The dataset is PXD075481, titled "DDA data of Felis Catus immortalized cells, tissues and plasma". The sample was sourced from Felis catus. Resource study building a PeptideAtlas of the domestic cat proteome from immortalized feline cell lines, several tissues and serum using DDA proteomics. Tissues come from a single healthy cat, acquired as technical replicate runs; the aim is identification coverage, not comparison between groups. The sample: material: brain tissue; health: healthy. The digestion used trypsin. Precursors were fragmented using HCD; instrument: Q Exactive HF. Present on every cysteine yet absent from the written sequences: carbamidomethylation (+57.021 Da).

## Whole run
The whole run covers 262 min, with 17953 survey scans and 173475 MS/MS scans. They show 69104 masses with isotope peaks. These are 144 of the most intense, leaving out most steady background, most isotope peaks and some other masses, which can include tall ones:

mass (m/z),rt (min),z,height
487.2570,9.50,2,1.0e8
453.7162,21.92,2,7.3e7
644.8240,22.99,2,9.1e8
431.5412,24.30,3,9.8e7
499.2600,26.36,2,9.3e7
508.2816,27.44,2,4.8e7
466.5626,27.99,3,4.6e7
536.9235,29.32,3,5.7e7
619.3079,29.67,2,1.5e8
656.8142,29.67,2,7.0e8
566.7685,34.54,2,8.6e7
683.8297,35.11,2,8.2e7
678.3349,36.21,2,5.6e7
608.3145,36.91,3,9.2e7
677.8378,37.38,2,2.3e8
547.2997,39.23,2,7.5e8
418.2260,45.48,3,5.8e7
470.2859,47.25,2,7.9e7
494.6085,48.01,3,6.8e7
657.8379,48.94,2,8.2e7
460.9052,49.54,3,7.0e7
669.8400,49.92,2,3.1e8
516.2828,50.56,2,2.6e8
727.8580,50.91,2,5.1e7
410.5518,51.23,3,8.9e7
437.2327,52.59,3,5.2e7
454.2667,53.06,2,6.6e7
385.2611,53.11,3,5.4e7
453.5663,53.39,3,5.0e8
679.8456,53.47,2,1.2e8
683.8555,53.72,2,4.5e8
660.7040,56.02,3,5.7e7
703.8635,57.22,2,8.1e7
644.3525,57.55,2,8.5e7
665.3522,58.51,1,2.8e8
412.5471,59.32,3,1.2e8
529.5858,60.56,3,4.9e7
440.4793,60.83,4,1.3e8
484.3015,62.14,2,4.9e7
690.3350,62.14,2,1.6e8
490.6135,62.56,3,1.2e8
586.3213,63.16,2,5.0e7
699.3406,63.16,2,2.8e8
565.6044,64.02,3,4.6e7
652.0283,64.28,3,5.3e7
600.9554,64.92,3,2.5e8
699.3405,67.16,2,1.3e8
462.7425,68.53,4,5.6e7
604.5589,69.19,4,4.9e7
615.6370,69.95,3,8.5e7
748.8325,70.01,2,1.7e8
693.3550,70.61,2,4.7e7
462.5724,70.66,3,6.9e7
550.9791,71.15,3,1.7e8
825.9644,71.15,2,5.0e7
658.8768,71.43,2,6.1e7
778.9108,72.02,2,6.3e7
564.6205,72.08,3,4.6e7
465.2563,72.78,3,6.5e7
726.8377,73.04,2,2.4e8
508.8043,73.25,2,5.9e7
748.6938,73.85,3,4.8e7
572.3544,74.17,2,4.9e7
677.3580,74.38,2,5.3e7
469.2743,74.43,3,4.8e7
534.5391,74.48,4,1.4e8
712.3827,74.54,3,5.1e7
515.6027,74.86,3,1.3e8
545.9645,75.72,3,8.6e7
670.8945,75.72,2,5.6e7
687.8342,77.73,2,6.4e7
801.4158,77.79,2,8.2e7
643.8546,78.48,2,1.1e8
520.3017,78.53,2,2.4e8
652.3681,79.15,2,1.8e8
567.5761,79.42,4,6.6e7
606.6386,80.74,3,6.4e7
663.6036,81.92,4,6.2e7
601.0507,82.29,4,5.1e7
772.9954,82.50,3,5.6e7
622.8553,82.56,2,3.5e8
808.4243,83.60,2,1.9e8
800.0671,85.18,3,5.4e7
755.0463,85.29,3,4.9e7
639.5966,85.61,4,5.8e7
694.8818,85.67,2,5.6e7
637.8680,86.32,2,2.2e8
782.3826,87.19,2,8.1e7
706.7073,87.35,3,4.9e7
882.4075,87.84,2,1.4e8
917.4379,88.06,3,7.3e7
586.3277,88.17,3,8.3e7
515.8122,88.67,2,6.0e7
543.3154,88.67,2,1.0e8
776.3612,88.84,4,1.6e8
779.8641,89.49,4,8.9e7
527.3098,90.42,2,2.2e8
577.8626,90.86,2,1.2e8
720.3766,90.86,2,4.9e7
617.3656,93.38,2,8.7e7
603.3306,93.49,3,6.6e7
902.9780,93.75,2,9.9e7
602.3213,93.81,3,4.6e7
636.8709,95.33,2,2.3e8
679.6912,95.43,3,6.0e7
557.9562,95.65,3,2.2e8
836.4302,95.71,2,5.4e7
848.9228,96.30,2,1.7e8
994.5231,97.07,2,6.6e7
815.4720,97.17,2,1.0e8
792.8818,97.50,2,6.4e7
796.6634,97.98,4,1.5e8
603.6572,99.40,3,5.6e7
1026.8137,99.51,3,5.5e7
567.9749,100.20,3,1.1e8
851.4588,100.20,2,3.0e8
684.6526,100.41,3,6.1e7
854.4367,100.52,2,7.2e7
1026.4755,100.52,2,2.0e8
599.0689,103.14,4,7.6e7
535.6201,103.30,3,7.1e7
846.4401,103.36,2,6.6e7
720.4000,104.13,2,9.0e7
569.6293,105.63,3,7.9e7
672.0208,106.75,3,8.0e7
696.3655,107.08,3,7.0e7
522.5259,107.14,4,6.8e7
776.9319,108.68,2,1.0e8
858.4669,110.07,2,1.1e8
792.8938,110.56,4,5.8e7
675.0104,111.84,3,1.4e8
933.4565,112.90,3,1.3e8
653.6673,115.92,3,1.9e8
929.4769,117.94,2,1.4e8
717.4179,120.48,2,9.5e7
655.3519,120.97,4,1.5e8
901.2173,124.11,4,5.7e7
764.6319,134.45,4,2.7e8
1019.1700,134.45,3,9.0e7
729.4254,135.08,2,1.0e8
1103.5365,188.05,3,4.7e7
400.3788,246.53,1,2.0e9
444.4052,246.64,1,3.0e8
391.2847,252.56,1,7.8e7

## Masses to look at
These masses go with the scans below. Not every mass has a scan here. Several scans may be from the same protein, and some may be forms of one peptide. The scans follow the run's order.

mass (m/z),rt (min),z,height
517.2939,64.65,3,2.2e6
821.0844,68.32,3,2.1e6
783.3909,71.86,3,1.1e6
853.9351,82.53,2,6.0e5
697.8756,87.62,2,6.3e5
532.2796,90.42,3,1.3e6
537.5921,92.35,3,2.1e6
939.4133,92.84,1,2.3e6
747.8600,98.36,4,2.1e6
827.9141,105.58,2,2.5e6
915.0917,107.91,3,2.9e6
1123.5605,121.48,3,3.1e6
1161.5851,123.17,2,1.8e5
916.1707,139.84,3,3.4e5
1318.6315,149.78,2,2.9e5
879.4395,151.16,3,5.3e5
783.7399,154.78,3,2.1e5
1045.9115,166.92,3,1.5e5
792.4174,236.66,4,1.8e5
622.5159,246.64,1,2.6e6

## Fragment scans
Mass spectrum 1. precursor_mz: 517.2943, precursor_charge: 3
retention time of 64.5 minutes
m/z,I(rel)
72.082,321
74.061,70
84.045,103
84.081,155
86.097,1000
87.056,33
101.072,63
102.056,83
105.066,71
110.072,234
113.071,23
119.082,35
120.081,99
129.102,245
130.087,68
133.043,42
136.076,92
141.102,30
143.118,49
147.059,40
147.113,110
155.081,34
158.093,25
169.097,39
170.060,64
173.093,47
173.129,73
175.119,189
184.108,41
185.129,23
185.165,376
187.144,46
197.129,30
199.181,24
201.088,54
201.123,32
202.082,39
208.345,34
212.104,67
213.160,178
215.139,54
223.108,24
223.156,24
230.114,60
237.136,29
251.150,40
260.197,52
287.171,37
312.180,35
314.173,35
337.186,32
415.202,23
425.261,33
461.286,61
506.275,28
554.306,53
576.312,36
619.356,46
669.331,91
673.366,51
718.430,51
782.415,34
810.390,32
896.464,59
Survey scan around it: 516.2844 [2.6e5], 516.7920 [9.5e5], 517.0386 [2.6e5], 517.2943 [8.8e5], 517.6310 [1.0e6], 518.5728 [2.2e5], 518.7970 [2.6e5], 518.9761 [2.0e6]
Likeliest peptide: LVVITQNIDELHR, near certain
Source protein: NAD-dependent protein deacylase sirtuin-5, mitochondrial (SIRT5, A0ABI7Y312)
Peak labels: 86.097 = immonium L/I; 185.165 = a2; 72.082 = immonium V; 110.072 = immonium H; 175.119 = y1; 213.160 = b2; 84.045 = immonium E-H2O; 669.331 = y5; 102.056 = immonium E; 74.061 = immonium T; 212.104 = int TQ-H2O; 101.072 = immonium Q; 230.114 = int TQ; 896.464 = y7; 215.139 = int IT; 554.306 = y4; 187.144 = int IT-CO; 251.150 = int LH; 312.180 = y2; 782.415 = y6; 425.261 = y3; 87.056 = immonium N; 197.129 = int IT-H2O; 158.093 = y1-NH3; 223.156 = int LH-CO

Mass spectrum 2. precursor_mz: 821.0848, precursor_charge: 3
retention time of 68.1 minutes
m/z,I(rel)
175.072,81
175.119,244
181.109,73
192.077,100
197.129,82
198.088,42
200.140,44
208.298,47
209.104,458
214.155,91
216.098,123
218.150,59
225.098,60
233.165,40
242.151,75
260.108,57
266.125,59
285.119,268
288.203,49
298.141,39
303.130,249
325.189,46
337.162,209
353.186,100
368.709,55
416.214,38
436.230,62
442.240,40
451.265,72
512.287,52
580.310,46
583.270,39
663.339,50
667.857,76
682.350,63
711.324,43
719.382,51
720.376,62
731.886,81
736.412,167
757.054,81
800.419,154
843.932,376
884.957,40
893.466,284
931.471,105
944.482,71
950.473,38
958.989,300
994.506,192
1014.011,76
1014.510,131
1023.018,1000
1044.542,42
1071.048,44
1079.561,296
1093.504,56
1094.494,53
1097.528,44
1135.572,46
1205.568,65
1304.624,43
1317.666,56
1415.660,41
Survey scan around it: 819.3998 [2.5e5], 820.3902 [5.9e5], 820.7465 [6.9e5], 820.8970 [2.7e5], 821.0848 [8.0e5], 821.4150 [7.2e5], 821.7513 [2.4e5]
Likeliest peptide: SSQIGAMVSHQSSVIPDREYLR via the M+1 peak, near certain
Source protein: pyridoxal 5'-phosphate synthase (PNPO, A0ABI8AJ43)
Peak labels: 1023.018 = y18++; 843.932 = y14++; 958.989 = y16++; 1079.561 = y19++; 893.466 = y15++; 285.119 = b3-H2O; 303.130 = b3; 175.119 = y1; 994.506 = y17++; 736.412 = y5; 800.419 = y13++; 1014.510 = y18-NH3++; 216.098 = int SQ; 931.471 = y7-NH3; 214.155 = int QI-CO; 175.072 = b2; 731.886 = y12++; 667.857 = y11++; 1014.011 = y18-H2O++; 242.151 = int QI; 451.265 = y3; 225.098 = int SH; 266.125 = int HQ; 260.108 = int GAM; 368.709 = y5++; 719.382 = y5-NH3; 288.203 = y2; 580.310 = y4; 1071.048 = y19-NH3++; 198.088 = int SQ-H2O; 1044.542 = y8-NH3; 884.957 = y15-NH3++; 416.214 = b4; 950.473 = y16-NH3++

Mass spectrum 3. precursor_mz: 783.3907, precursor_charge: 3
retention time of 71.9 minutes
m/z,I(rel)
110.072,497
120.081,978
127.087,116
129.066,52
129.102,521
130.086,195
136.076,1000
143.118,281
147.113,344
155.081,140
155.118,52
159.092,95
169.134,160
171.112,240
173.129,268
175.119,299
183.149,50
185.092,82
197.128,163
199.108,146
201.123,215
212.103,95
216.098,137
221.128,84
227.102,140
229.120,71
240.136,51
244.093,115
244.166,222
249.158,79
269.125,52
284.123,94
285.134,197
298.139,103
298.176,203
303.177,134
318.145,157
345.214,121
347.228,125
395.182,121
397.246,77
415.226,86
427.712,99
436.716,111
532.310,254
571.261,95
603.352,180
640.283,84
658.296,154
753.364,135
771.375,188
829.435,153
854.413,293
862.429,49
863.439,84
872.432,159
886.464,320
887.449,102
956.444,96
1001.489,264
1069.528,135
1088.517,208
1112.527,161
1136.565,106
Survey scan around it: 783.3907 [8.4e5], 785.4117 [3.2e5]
Likeliest peptide: HFQGTSLTFSIQDGPEAGQTVK, near certain
Source protein: Bis(5'-adenosyl)-triphosphatase (C20orf27, A0ABI7Y9K6)
Peak labels: 120.081 = immonium F; 129.102 = y1-H2O; 110.072 = immonium H; 147.113 = y1; 886.464 = y9; 854.413 = b8-H2O; 173.129 = int SL-CO; 1001.489 = y10; 532.310 = y5; 201.123 = int SL; 1088.517 = b10-H2O; 285.134 = b2; 130.086 = y1-NH3; 771.375 = b7; 603.352 = y6; 1112.527 = y11-NH3; 872.432 = b8; 658.296 = b6; 829.435 = y8; 199.108 = int PE-CO; 155.081 = int GP; 227.102 = int PE; 216.098 = int QD-CO; 753.364 = b7-H2O; 347.228 = y3; 395.182 = b3-H2O; 127.087 = int GP-CO; 244.093 = int QD; 436.716 = b8++; 298.139 = int PEA; 427.712 = b8-H2O++; 571.261 = b5; 284.123 = int GPE; 415.226 = y8++; 640.283 = b6-H2O; 129.066 = int AG

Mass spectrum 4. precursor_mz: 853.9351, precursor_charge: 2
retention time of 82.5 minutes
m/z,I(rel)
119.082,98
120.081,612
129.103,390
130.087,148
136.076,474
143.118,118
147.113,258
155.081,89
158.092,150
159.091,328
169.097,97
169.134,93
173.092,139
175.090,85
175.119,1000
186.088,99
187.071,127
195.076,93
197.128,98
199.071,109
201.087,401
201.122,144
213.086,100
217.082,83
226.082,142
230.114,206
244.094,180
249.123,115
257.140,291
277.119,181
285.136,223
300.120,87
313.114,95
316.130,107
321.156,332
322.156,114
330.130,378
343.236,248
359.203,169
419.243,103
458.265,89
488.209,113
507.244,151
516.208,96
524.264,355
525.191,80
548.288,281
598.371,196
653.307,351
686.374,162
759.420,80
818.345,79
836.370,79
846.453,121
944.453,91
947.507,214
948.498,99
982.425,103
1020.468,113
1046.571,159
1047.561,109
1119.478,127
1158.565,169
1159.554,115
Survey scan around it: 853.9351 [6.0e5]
Likeliest peptide: ENSETVVTGSLDDLVK via the M+1 peak, very likely
Peak labels: 129.103 = y1-H2O; 147.113 = y1; 947.507 = y9; 244.094 = b2; 1046.571 = y10; 130.087 = y1-NH3; 226.082 = b2-H2O; 846.453 = y8; 313.114 = b3-H2O

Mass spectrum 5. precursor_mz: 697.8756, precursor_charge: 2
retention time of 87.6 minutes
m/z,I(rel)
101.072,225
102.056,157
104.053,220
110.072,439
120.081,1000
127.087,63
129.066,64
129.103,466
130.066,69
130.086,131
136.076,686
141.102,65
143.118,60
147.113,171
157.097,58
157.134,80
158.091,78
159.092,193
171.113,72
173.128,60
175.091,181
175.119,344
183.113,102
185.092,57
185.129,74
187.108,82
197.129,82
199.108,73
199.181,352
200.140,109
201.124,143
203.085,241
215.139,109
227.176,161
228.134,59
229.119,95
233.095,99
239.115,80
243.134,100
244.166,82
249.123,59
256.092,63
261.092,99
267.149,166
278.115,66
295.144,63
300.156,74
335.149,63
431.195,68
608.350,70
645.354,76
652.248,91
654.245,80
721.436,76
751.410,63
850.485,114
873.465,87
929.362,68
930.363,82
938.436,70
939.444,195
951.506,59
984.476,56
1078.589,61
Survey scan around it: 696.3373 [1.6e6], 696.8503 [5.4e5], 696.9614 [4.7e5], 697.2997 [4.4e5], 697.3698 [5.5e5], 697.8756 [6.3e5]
Likeliest peptide: FFQVDIAENALK, very likely
Source protein: Arginine-hydroxylase NDUFAF5, mitochondrial (NDUFAF5, A0ABI7XH11)
Peak labels: 120.081 = immonium F; 129.103 = y1-H2O; 101.072 = immonium Q; 147.113 = y1; 267.149 = a2; 102.056 = immonium E; 130.086 = y1-NH3; 873.465 = y8; 645.354 = y6; 295.144 = b2

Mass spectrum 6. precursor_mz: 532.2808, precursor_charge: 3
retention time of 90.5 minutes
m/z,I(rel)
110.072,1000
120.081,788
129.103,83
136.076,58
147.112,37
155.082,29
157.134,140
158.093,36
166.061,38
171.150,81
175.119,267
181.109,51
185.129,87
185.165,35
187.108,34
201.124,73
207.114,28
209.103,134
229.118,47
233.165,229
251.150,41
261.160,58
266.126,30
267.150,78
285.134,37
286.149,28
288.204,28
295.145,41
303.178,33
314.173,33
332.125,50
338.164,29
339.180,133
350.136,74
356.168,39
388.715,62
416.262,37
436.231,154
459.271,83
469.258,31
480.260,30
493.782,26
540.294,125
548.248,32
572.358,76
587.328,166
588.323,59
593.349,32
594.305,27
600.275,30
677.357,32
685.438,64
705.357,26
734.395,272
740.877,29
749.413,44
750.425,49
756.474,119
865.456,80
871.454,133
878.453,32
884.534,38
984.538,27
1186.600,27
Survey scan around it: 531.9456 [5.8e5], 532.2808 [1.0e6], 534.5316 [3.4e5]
Likeliest peptide: IFFSDIHFGNIQR via the M+1 peak, near certain
Source protein: EGF-like domain-containing protein (LRP1, A0ABI7YCZ1)
Peak labels: 110.072 = immonium H; 120.081 = immonium F; 734.395 = y6; 175.119 = y1; 233.165 = a2; 587.328 = y5; 436.231 = y7++; 871.454 = y7; 267.150 = int FF-CO; 350.136 = int FSD; 201.124 = int DI-CO; 261.160 = b2; 332.125 = int FSD-H2O; 229.118 = int DI; 295.145 = int FF; 251.150 = int IH; 285.134 = int HF; 416.262 = y3; 158.093 = y1-NH3; 303.178 = y2; 740.877 = y12++; 286.149 = y2-NH3; 984.538 = y8; 1186.600 = y10; 705.357 = b6-H2O

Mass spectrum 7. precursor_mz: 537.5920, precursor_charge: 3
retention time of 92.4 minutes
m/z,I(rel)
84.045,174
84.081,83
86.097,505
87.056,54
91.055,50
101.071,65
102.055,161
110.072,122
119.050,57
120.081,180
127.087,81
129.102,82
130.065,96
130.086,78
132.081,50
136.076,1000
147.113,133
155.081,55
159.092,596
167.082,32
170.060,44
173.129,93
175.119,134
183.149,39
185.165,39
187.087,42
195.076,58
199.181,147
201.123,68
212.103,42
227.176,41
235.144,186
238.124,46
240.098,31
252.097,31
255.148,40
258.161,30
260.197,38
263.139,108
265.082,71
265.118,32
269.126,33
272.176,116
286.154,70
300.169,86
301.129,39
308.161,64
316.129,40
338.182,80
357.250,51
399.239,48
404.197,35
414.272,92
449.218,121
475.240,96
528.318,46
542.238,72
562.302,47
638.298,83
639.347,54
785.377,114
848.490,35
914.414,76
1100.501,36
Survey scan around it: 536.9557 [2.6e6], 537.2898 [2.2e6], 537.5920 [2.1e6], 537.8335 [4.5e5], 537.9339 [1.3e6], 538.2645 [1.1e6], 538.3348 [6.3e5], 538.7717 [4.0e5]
Likeliest peptide: NPSLVWEFYHYR, near certain
Source protein: NAD-dependent protein deacylase sirtuin-5, mitochondrial (SIRT5, A0ABI7Y312)
Peak labels: 136.076 = immonium Y; 159.092 = immonium W; 86.097 = immonium L/I; 120.081 = immonium F; 84.045 = immonium E-H2O; 102.055 = immonium E; 175.119 = y1; 110.072 = immonium H; 785.377 = y5; 475.240 = y3; 173.129 = int SL-CO; 638.298 = y4; 338.182 = y2; 914.414 = y6; 542.238 = y7-NH3++; 286.154 = int VW; 201.123 = int SL; 195.076 = b2-NH3; 87.056 = a1; 399.239 = int LVW; 238.124 = y3++; 212.103 = b2; 316.129 = int WE; 301.129 = int YH; 1100.501 = y7; 258.161 = int VW-CO
Likely co-fragmented peptide: YVWLVYEQNGPLK, 3+, precursor 536.95. Ions: 147.113 = y1; 260.197 = y2; 263.139 = b2; 357.250 = y3; 414.272 = y4; 449.218 = b3; 528.318 = y5; 562.302 = b4

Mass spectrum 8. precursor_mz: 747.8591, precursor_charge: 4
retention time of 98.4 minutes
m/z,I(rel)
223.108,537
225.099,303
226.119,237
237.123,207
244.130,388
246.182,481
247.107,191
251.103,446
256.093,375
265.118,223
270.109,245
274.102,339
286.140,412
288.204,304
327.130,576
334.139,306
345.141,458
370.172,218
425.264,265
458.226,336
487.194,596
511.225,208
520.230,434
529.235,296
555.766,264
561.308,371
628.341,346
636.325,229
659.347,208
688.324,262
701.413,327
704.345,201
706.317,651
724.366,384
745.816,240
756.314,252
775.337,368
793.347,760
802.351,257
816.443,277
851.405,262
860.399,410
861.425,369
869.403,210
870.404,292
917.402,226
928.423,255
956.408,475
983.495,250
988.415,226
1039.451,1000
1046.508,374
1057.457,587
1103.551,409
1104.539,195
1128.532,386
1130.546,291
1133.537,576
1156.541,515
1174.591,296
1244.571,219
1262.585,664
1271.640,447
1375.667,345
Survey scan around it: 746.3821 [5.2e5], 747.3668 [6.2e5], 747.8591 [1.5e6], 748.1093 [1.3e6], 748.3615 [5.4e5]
Likeliest peptide: DRFTGESYTVLGDTAIESGQHYWEVK, near certain
Source protein: Fibronectin type III and SPRY domain containing 1 like (FSD1L, A0ABI7WT30)
Peak labels: 1039.451 = b9-H2O; 793.347 = b7; 1262.585 = y10; 706.317 = b6; 1057.457 = b9; 1133.537 = y9; 223.108 = int SY-CO; 1156.541 = b10; 246.182 = y2; 956.408 = b8; 345.141 = int GDTA; 251.103 = int SY; 520.230 = b9-H2O++; 286.140 = int LGD; 860.399 = y15++; 1128.532 = a10; 724.366 = y5; 256.093 = int GES-H2O; 1046.508 = y8; 561.308 = y4; 861.425 = y6; 775.337 = b7-H2O; 1375.667 = y11; 274.102 = int GES; 529.235 = b9++; 851.405 = y15-H2O++; 265.118 = int YT; 1244.571 = y10-H2O; 237.123 = int YT-CO; 247.107 = int YT-H2O

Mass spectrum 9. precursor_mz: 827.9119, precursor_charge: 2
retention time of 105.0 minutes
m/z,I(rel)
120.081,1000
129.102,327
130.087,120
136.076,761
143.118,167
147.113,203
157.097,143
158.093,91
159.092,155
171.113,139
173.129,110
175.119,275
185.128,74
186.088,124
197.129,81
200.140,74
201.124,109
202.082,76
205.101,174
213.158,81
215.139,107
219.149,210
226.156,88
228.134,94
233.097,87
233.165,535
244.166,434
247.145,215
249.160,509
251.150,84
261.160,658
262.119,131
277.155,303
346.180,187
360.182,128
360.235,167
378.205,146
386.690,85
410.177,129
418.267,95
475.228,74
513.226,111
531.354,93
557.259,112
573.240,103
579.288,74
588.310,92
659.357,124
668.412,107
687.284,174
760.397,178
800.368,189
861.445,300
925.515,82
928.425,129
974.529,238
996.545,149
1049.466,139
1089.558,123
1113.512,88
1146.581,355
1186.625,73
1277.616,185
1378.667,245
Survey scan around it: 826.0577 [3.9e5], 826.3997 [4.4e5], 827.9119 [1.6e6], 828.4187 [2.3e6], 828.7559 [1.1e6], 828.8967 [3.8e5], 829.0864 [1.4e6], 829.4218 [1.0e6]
Likeliest peptide: YLTMGDLTTALEGNR, near certain
Source protein: Branched-chain-amino-acid aminotransferase (BCAT1, A0ABI7XPE7)
Peak labels: 136.076 = immonium Y; 249.160 = a2; 1146.581 = y11; 277.155 = b2; 861.445 = y8; 175.119 = y1; 1378.667 = y13; 974.529 = y9; 346.180 = y3; 1277.616 = y12; 760.397 = y7; 378.205 = b3; 659.357 = y6; 1089.558 = y10; 588.310 = y5; 158.093 = y1-NH3; 475.228 = y4

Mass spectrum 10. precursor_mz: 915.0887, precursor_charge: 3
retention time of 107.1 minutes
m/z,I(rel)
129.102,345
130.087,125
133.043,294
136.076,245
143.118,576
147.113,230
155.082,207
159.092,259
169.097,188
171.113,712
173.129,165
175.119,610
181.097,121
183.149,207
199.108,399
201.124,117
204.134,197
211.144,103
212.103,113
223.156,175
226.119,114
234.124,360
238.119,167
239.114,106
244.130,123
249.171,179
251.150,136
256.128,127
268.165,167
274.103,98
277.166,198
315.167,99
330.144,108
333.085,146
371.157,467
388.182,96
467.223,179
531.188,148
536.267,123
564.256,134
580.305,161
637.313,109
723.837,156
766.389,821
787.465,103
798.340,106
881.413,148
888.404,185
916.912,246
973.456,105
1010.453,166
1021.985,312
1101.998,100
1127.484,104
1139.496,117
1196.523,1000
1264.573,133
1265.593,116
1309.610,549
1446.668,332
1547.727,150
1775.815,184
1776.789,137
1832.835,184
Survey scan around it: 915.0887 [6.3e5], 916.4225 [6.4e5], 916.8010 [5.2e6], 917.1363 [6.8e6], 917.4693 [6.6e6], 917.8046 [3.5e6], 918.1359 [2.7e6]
Likeliest peptide: GLPTGDCPLGPMTHLGEEDWLYER, near certain
Source protein: pyridoxal 5'-phosphate synthase (PNPO, A0ABI8AJ43)
Peak labels: 1196.523 = b12; 766.389 = y5; 171.113 = b2; 175.119 = y1; 143.118 = a2; 1309.610 = y10; 371.157 = int PTGD; 199.108 = int PT; 1446.668 = y11; 1021.985 = y17++; 133.043 = immonium C(cam); 159.092 = immonium W; 916.912 = y15++; 136.076 = immonium Y; 155.082 = int GP; 183.149 = int LP-CO; 888.404 = y14++; 1775.815 = y14; 1832.835 = y15; 467.223 = y3; 223.156 = int HL-CO; 238.119 = int PTG-H2O; 268.165 = b3; 1010.453 = y7; 580.305 = y4; 723.837 = y11++; 1547.727 = b15; 531.188 = int PTGDC; 881.413 = y6; 333.085 = int GDC; 251.150 = int HL; 256.128 = int PTG; 181.097 = int PT-H2O; 1139.496 = y8; 637.313 = int PMTHLG; 798.340 = b8; 239.114 = int TH; 973.456 = y16++; 211.144 = int LP; 1101.998 = y18++; 274.103 = int TGD

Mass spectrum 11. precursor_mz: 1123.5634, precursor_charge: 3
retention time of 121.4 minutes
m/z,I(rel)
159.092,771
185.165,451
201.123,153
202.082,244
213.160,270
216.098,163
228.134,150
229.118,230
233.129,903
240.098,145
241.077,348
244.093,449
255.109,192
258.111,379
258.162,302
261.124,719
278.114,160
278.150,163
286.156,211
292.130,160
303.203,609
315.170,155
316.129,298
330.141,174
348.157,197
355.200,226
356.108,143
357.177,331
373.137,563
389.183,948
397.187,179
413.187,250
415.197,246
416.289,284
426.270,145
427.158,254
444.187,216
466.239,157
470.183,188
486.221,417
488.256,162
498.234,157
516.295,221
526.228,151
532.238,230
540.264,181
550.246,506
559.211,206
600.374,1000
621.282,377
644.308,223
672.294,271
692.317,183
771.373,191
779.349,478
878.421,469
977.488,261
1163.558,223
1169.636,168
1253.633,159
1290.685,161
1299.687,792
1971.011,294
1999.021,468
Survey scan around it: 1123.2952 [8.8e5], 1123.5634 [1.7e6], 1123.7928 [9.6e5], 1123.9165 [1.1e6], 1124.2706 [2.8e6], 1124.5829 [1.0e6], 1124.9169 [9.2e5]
Likeliest peptide: LDQEWVPYSTTASLYIRPTFIGTEPSLGVK, very likely
Source protein: Branched-chain-amino-acid aminotransferase (BCAT1, A0ABI7XPE7)
Peak labels: 600.374 = y6; 1299.687 = y24++; 159.092 = immonium W; 303.203 = y3; 373.137 = int DQE; 486.221 = b4; 357.177 = b3; 416.289 = y4; 672.294 = b5; 415.197 = int EWV; 229.118 = b2; 355.200 = int PSLG; 644.308 = a5; 444.187 = int QEW; 348.157 = int PYS; 771.373 = b6; 397.187 = int EWV-H2O; 1169.636 = y22++; 1290.685 = y24-H2O++; 201.123 = a2

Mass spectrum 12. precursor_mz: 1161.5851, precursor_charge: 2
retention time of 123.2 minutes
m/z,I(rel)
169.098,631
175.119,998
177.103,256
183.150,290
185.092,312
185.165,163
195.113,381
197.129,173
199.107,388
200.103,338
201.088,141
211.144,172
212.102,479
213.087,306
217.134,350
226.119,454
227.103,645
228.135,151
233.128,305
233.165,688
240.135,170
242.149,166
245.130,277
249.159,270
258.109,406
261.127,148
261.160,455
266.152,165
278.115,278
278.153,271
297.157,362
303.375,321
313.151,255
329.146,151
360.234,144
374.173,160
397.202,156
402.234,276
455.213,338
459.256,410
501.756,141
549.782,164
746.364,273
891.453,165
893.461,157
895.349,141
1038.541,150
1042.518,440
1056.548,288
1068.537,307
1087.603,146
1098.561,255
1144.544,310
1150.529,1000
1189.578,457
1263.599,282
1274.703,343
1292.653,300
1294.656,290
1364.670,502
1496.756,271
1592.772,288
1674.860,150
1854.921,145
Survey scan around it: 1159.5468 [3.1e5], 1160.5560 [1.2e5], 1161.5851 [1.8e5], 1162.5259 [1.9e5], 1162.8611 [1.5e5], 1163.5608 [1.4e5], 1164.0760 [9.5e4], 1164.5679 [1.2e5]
Likeliest peptide: FILQEVDITLPENSAWYQR, very likely
Source protein: Glutaredoxin-like protein (A0ABI7YT64)
Peak labels: 1150.529 = y9; 175.119 = y1; 233.165 = a2; 1364.670 = y11; 261.160 = b2; 1592.772 = y13

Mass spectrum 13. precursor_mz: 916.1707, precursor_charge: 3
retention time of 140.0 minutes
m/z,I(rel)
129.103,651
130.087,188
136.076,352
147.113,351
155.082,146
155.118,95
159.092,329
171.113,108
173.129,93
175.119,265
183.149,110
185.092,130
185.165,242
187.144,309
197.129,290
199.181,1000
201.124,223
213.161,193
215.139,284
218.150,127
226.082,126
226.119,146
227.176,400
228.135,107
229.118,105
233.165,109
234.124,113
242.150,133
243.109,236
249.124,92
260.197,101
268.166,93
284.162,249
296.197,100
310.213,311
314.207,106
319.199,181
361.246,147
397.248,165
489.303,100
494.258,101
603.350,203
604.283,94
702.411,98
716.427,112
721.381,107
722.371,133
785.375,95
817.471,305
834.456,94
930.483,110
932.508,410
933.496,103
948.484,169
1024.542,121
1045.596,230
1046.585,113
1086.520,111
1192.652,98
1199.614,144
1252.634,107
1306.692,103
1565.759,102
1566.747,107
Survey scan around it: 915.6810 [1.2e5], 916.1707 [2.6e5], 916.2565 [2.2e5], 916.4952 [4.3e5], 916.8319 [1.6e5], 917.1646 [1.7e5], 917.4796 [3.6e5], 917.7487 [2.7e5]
Likeliest peptide: IISTLANKNDEIQNFIDTLNQTLK, near certain
Source protein: Fibronectin type III and SPRY domain containing 1 like (FSD1L, A0ABI7WT30)
Peak labels: 199.181 = a2; 129.103 = y1-H2O; 932.508 = y8; 227.176 = b2; 147.113 = y1; 817.471 = y7; 1045.596 = y9; 603.350 = y5; 130.087 = y1-NH3; 397.248 = b4-H2O; 361.246 = y3; 1199.614 = b11; 716.427 = y6; 314.207 = b3; 1306.692 = y11; 260.197 = y2; 489.303 = y4; 296.197 = b3-H2O; 1192.652 = y10

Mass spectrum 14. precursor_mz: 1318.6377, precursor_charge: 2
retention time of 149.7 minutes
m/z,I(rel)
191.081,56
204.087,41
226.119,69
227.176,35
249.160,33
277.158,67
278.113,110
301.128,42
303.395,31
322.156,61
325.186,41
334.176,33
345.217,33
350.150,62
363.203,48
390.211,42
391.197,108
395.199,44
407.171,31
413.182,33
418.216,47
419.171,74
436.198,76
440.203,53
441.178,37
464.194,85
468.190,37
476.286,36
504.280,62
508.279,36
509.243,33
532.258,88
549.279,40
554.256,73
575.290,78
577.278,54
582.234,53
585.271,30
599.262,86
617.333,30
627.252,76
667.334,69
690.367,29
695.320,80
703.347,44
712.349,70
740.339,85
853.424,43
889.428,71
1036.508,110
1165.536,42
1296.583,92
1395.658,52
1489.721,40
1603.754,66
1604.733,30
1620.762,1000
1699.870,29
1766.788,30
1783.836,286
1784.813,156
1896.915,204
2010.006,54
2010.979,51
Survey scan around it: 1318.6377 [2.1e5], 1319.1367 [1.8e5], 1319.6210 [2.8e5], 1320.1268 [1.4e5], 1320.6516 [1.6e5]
Likeliest peptide: YWGGYILYPQVMEFWQGQTNR, near certain
Source protein: pyridoxal 5'-phosphate synthase (PNPO, A0ABI8AJ43)
Peak labels: 1620.762 = y13; 1783.836 = y14; 1896.915 = y15; 1036.508 = y8; 278.113 = int GGY; 391.197 = int GGYI; 1296.583 = y10; 599.262 = a5; 740.339 = b6; 464.194 = b4; 575.290 = y5; 436.198 = a4; 627.252 = b5; 889.428 = y7; 712.349 = a6; 226.119 = int PQ; 277.158 = int YI; 1603.754 = y13-NH3; 350.150 = b2; 322.156 = a2; 2010.006 = y16; 1395.658 = y11; 703.347 = y6; 853.424 = b7; 301.128 = int WGG; 390.211 = y3; 1165.536 = y9; 325.186 = int PQV; 227.176 = int IL; 249.160 = int YI-CO; 334.176 = int GYI; 407.171 = b3; 585.271 = int PQVME; 1766.788 = y14-NH3

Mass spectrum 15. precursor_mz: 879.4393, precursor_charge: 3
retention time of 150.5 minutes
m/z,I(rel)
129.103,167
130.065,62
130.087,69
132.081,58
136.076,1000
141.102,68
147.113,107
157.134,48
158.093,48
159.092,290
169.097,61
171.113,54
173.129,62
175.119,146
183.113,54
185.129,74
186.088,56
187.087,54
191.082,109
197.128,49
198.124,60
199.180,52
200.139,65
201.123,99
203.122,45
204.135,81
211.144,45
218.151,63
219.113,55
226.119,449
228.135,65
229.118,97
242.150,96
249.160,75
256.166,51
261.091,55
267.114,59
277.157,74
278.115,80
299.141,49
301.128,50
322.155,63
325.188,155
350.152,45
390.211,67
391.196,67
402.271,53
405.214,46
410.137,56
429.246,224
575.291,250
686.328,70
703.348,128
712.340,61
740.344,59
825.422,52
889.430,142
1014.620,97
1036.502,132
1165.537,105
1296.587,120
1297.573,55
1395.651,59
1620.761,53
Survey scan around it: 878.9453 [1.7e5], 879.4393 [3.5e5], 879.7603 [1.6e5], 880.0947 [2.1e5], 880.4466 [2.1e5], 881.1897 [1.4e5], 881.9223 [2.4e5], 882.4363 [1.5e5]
The same neutral mass as scan 14, in a different charge state. Shared peaks include that scan's y5, y6, y7, y8, y9, y10, y11 and y13.
Likeliest peptide: YWGGYILYPQVMEFWQGQTNR, very likely
Source protein: pyridoxal 5'-phosphate synthase (PNPO, A0ABI8AJ43)
Peak labels: 136.076 = immonium Y; 226.119 = int PQ; 159.092 = immonium W; 575.291 = y5; 325.188 = int PQV; 175.119 = y1; 889.430 = y7; 1036.502 = y8; 703.348 = y6; 1296.587 = y10; 1165.537 = y9; 278.115 = int GGY; 249.160 = int YI-CO; 277.157 = int YI; 686.328 = y6-NH3; 390.211 = y3; 391.196 = int GGYI; 200.139 = int QV-CO; 228.135 = int QV; 322.155 = a2; 198.124 = int PQ-CO; 740.344 = b6; 1395.651 = y11; 186.088 = int QG; 261.091 = int ME; 1620.761 = y13; 301.128 = int WGG; 158.093 = y1-NH3; 350.152 = b2

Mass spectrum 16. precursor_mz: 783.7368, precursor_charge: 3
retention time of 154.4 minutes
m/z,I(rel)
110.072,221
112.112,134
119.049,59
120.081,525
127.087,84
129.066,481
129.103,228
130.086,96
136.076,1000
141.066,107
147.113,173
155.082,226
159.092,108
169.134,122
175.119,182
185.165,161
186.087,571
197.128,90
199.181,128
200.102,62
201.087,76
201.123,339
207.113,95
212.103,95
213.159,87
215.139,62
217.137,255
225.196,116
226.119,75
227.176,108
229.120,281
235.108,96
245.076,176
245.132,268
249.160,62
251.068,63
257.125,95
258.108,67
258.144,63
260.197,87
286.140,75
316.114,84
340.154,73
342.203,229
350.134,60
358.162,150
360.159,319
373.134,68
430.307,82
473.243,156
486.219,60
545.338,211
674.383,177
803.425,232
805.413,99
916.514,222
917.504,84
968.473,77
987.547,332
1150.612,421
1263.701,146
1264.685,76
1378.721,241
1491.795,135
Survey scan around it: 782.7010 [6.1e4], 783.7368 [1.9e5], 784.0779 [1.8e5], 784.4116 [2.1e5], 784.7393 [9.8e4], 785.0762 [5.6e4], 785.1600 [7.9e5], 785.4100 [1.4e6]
Likeliest peptide: GAGAEDLIMLDIYAIEELREK, near certain
Source protein: Alanine--tRNA ligase (AARS1, A0ABI7WAV0)
Peak labels: 136.076 = immonium Y; 186.087 = b3; 129.066 = b2; 1150.612 = y9; 201.123 = int DL-CO; 987.547 = y8; 360.159 = int MLD; 229.120 = int DL; 245.132 = int IM; 217.137 = int IM-CO; 1378.721 = y11; 803.425 = y6; 342.203 = int DLI; 129.103 = y1-H2O; 916.514 = y7; 545.338 = y4; 674.383 = y5; 245.076 = int ED; 147.113 = y1; 473.243 = int DLIM; 358.162 = int EDL; 1263.701 = y10; 1491.795 = y12; 199.181 = int LI-CO; 227.176 = int LI; 130.086 = y1-NH3; 235.108 = int YA; 257.125 = b4; 207.113 = int YA-CO; 316.114 = int AED; 201.087 = int AE; 340.154 = int EDL-H2O; 373.134 = int GAED; 258.108 = int GAE; 258.144 = y2-H2O; 200.102 = int AGA

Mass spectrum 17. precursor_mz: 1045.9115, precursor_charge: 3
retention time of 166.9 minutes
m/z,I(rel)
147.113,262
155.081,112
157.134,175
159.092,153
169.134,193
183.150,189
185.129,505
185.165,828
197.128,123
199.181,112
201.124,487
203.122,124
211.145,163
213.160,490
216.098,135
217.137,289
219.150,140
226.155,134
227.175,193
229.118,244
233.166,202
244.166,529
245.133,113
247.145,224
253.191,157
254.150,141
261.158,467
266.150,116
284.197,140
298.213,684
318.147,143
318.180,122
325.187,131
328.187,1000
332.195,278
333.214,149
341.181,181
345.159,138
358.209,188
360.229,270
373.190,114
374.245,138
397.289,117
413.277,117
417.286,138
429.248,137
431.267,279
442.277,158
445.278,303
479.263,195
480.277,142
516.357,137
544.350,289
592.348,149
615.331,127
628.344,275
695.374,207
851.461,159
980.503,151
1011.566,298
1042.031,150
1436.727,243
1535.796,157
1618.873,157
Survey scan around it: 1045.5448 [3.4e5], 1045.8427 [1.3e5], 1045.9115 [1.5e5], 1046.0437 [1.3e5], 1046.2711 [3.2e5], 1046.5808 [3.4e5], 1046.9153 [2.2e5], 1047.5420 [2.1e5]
Likeliest peptide: ALLFVILSPVGPYFSSGTFKPVSLWANPK, very likely
Source protein: Branched-chain-amino-acid aminotransferase (BCAT1, A0ABI7XPE7)
Peak labels: 298.213 = b3; 244.166 = y2; 185.129 = b2; 445.278 = b4; 1011.566 = y9; 544.350 = b5; 360.229 = int LFV; 147.113 = y1; 358.209 = y3; 341.181 = y3-NH3; 157.134 = a2; 1618.873 = y15; 159.092 = immonium W; 1042.031 = y19++; 318.147 = int GPY; 254.150 = int PVG; 374.245 = int LLF; 417.286 = a4; 429.248 = y4; 516.357 = a5; 226.155 = y2-H2O; 615.331 = y5; 413.277 = int VILS
Likely co-fragmented peptide: VIDIFDTDGNGEVDFKEFIEGVSQFSVK, 3+, precursor 1045.52. Ions: 213.160 = b2; 328.187 = b3; 333.214 = y3; 695.374 = y6; 851.461 = y8; 980.503 = y9

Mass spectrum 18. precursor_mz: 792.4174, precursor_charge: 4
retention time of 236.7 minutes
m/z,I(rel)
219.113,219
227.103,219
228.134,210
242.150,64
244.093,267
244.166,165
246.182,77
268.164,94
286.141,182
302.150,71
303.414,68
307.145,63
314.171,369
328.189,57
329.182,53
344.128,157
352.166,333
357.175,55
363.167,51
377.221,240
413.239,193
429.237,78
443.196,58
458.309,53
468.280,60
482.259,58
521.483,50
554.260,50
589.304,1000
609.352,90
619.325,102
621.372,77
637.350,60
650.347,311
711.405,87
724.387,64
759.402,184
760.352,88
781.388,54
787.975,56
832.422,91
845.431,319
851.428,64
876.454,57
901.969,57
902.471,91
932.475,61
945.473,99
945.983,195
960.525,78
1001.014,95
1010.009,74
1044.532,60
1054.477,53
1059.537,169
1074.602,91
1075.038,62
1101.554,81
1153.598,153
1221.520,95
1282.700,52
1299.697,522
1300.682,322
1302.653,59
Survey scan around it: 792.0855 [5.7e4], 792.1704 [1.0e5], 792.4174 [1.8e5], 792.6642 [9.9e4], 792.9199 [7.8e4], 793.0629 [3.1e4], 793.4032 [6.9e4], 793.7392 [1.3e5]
Likeliest peptide: GFFATLVDVVVQ(deam)SLGDAFPELKKDPDMVK, very likely
Source protein: Alanine--tRNA ligase (AARS1, A0ABI7WAV0)
Peak labels: 589.304 = y5; 1299.697 = y11; 314.171 = int VDV; 352.166 = b3; 845.431 = y15++; 650.347 = y11++; 244.093 = int GDA; 377.221 = y3; 219.113 = int FA; 227.103 = int PE; 945.983 = y17++ isotope; 413.239 = int VDVV; 759.402 = y13++; 286.141 = int LGD; 1059.537 = y19++; 344.128 = int PDM; 619.325 = b6-H2O; 945.473 = y17++; 1001.014 = y18-H2O++; 832.422 = y7; 902.471 = y16++ isotope; 711.405 = int PELKKD; 429.237 = int TLVD; 960.525 = y8; 246.182 = y2; 1010.009 = y18++; 851.428 = b8; 932.475 = b9-H2O; 468.280 = int PELK; 443.196 = int PDMV; 328.189 = int LVD; 901.969 = y16++; 357.175 = int LGDA

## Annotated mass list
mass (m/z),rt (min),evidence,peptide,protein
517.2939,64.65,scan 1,LVVITQNIDELHR,SIRT5
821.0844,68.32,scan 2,SSQIGAMVSHQSSVIPDREYLR via the M+1 peak,PNPO
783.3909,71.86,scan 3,HFQGTSLTFSIQDGPEAGQTVK,C20orf27
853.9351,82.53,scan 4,ENSETVVTGSLDDLVK via the M+1 peak,-
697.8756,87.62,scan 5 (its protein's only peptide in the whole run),FFQVDIAENALK,NDUFAF5 (rests on one peptide)
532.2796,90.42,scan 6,IFFSDIHFGNIQR via the M+1 peak,LRP1
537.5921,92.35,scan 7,NPSLVWEFYHYR,SIRT5
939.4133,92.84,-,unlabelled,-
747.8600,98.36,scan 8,DRFTGESYTVLGDTAIESGQHYWEVK,FSD1L
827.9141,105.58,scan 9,YLTMGDLTTALEGNR,BCAT1
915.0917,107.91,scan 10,GLPTGDCPLGPMTHLGEEDWLYER,PNPO
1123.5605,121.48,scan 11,LDQEWVPYSTTASLYIRPTFIGTEPSLGVK,BCAT1
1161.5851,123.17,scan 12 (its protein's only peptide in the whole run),FILQEVDITLPENSAWYQR,Glutaredoxin-like protein (A0ABI7YT64) (rests on one peptide)
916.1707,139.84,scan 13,IISTLANKNDEIQNFIDTLNQTLK,FSD1L
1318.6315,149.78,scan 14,YWGGYILYPQVMEFWQGQTNR,PNPO
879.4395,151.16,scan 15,YWGGYILYPQVMEFWQGQTNR,PNPO
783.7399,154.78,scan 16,GAGAEDLIMLDIYAIEELREK,AARS1
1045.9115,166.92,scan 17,ALLFVILSPVGPYFSSGTFKPVSLWANPK,BCAT1
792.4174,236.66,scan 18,GFFATLVDVVVQ(deam)SLGDAFPELKKDPDMVK,AARS1
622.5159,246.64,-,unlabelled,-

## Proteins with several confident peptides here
- Scans 1 and 7: 2 peptides of NAD-dependent protein deacylase sirtuin-5, mitochondrial (SIRT5, A0ABI7Y312). These scans cover residues 94-105 and 135-147 of its 310 residues.
- Scans 2, 10, 14 and 15: 3 peptides of pyridoxal 5'-phosphate synthase (PNPO, A0ABI8AJ43). These scans cover residues 163-184, 204-224 and 234-257 of its 260 residues.
- Scans 8 and 13: 2 peptides of Fibronectin type III and SPRY domain containing 1 like (FSD1L, A0ABI7WT30). These scans cover residues 24-47 and 346-371 of its 510 residues.
- Scans 9, 11 and 17: 3 peptides of Branched-chain-amino-acid aminotransferase (BCAT1, A0ABI7XPE7). These scans cover residues 218-247, 252-280 and 381-395 of its 457 residues.
- Scans 16 and 18: 2 peptides of Alanine--tRNA ligase (AARS1, A0ABI7WAV0). These scans cover residues 344-372 and 456-476 of its 977 residues.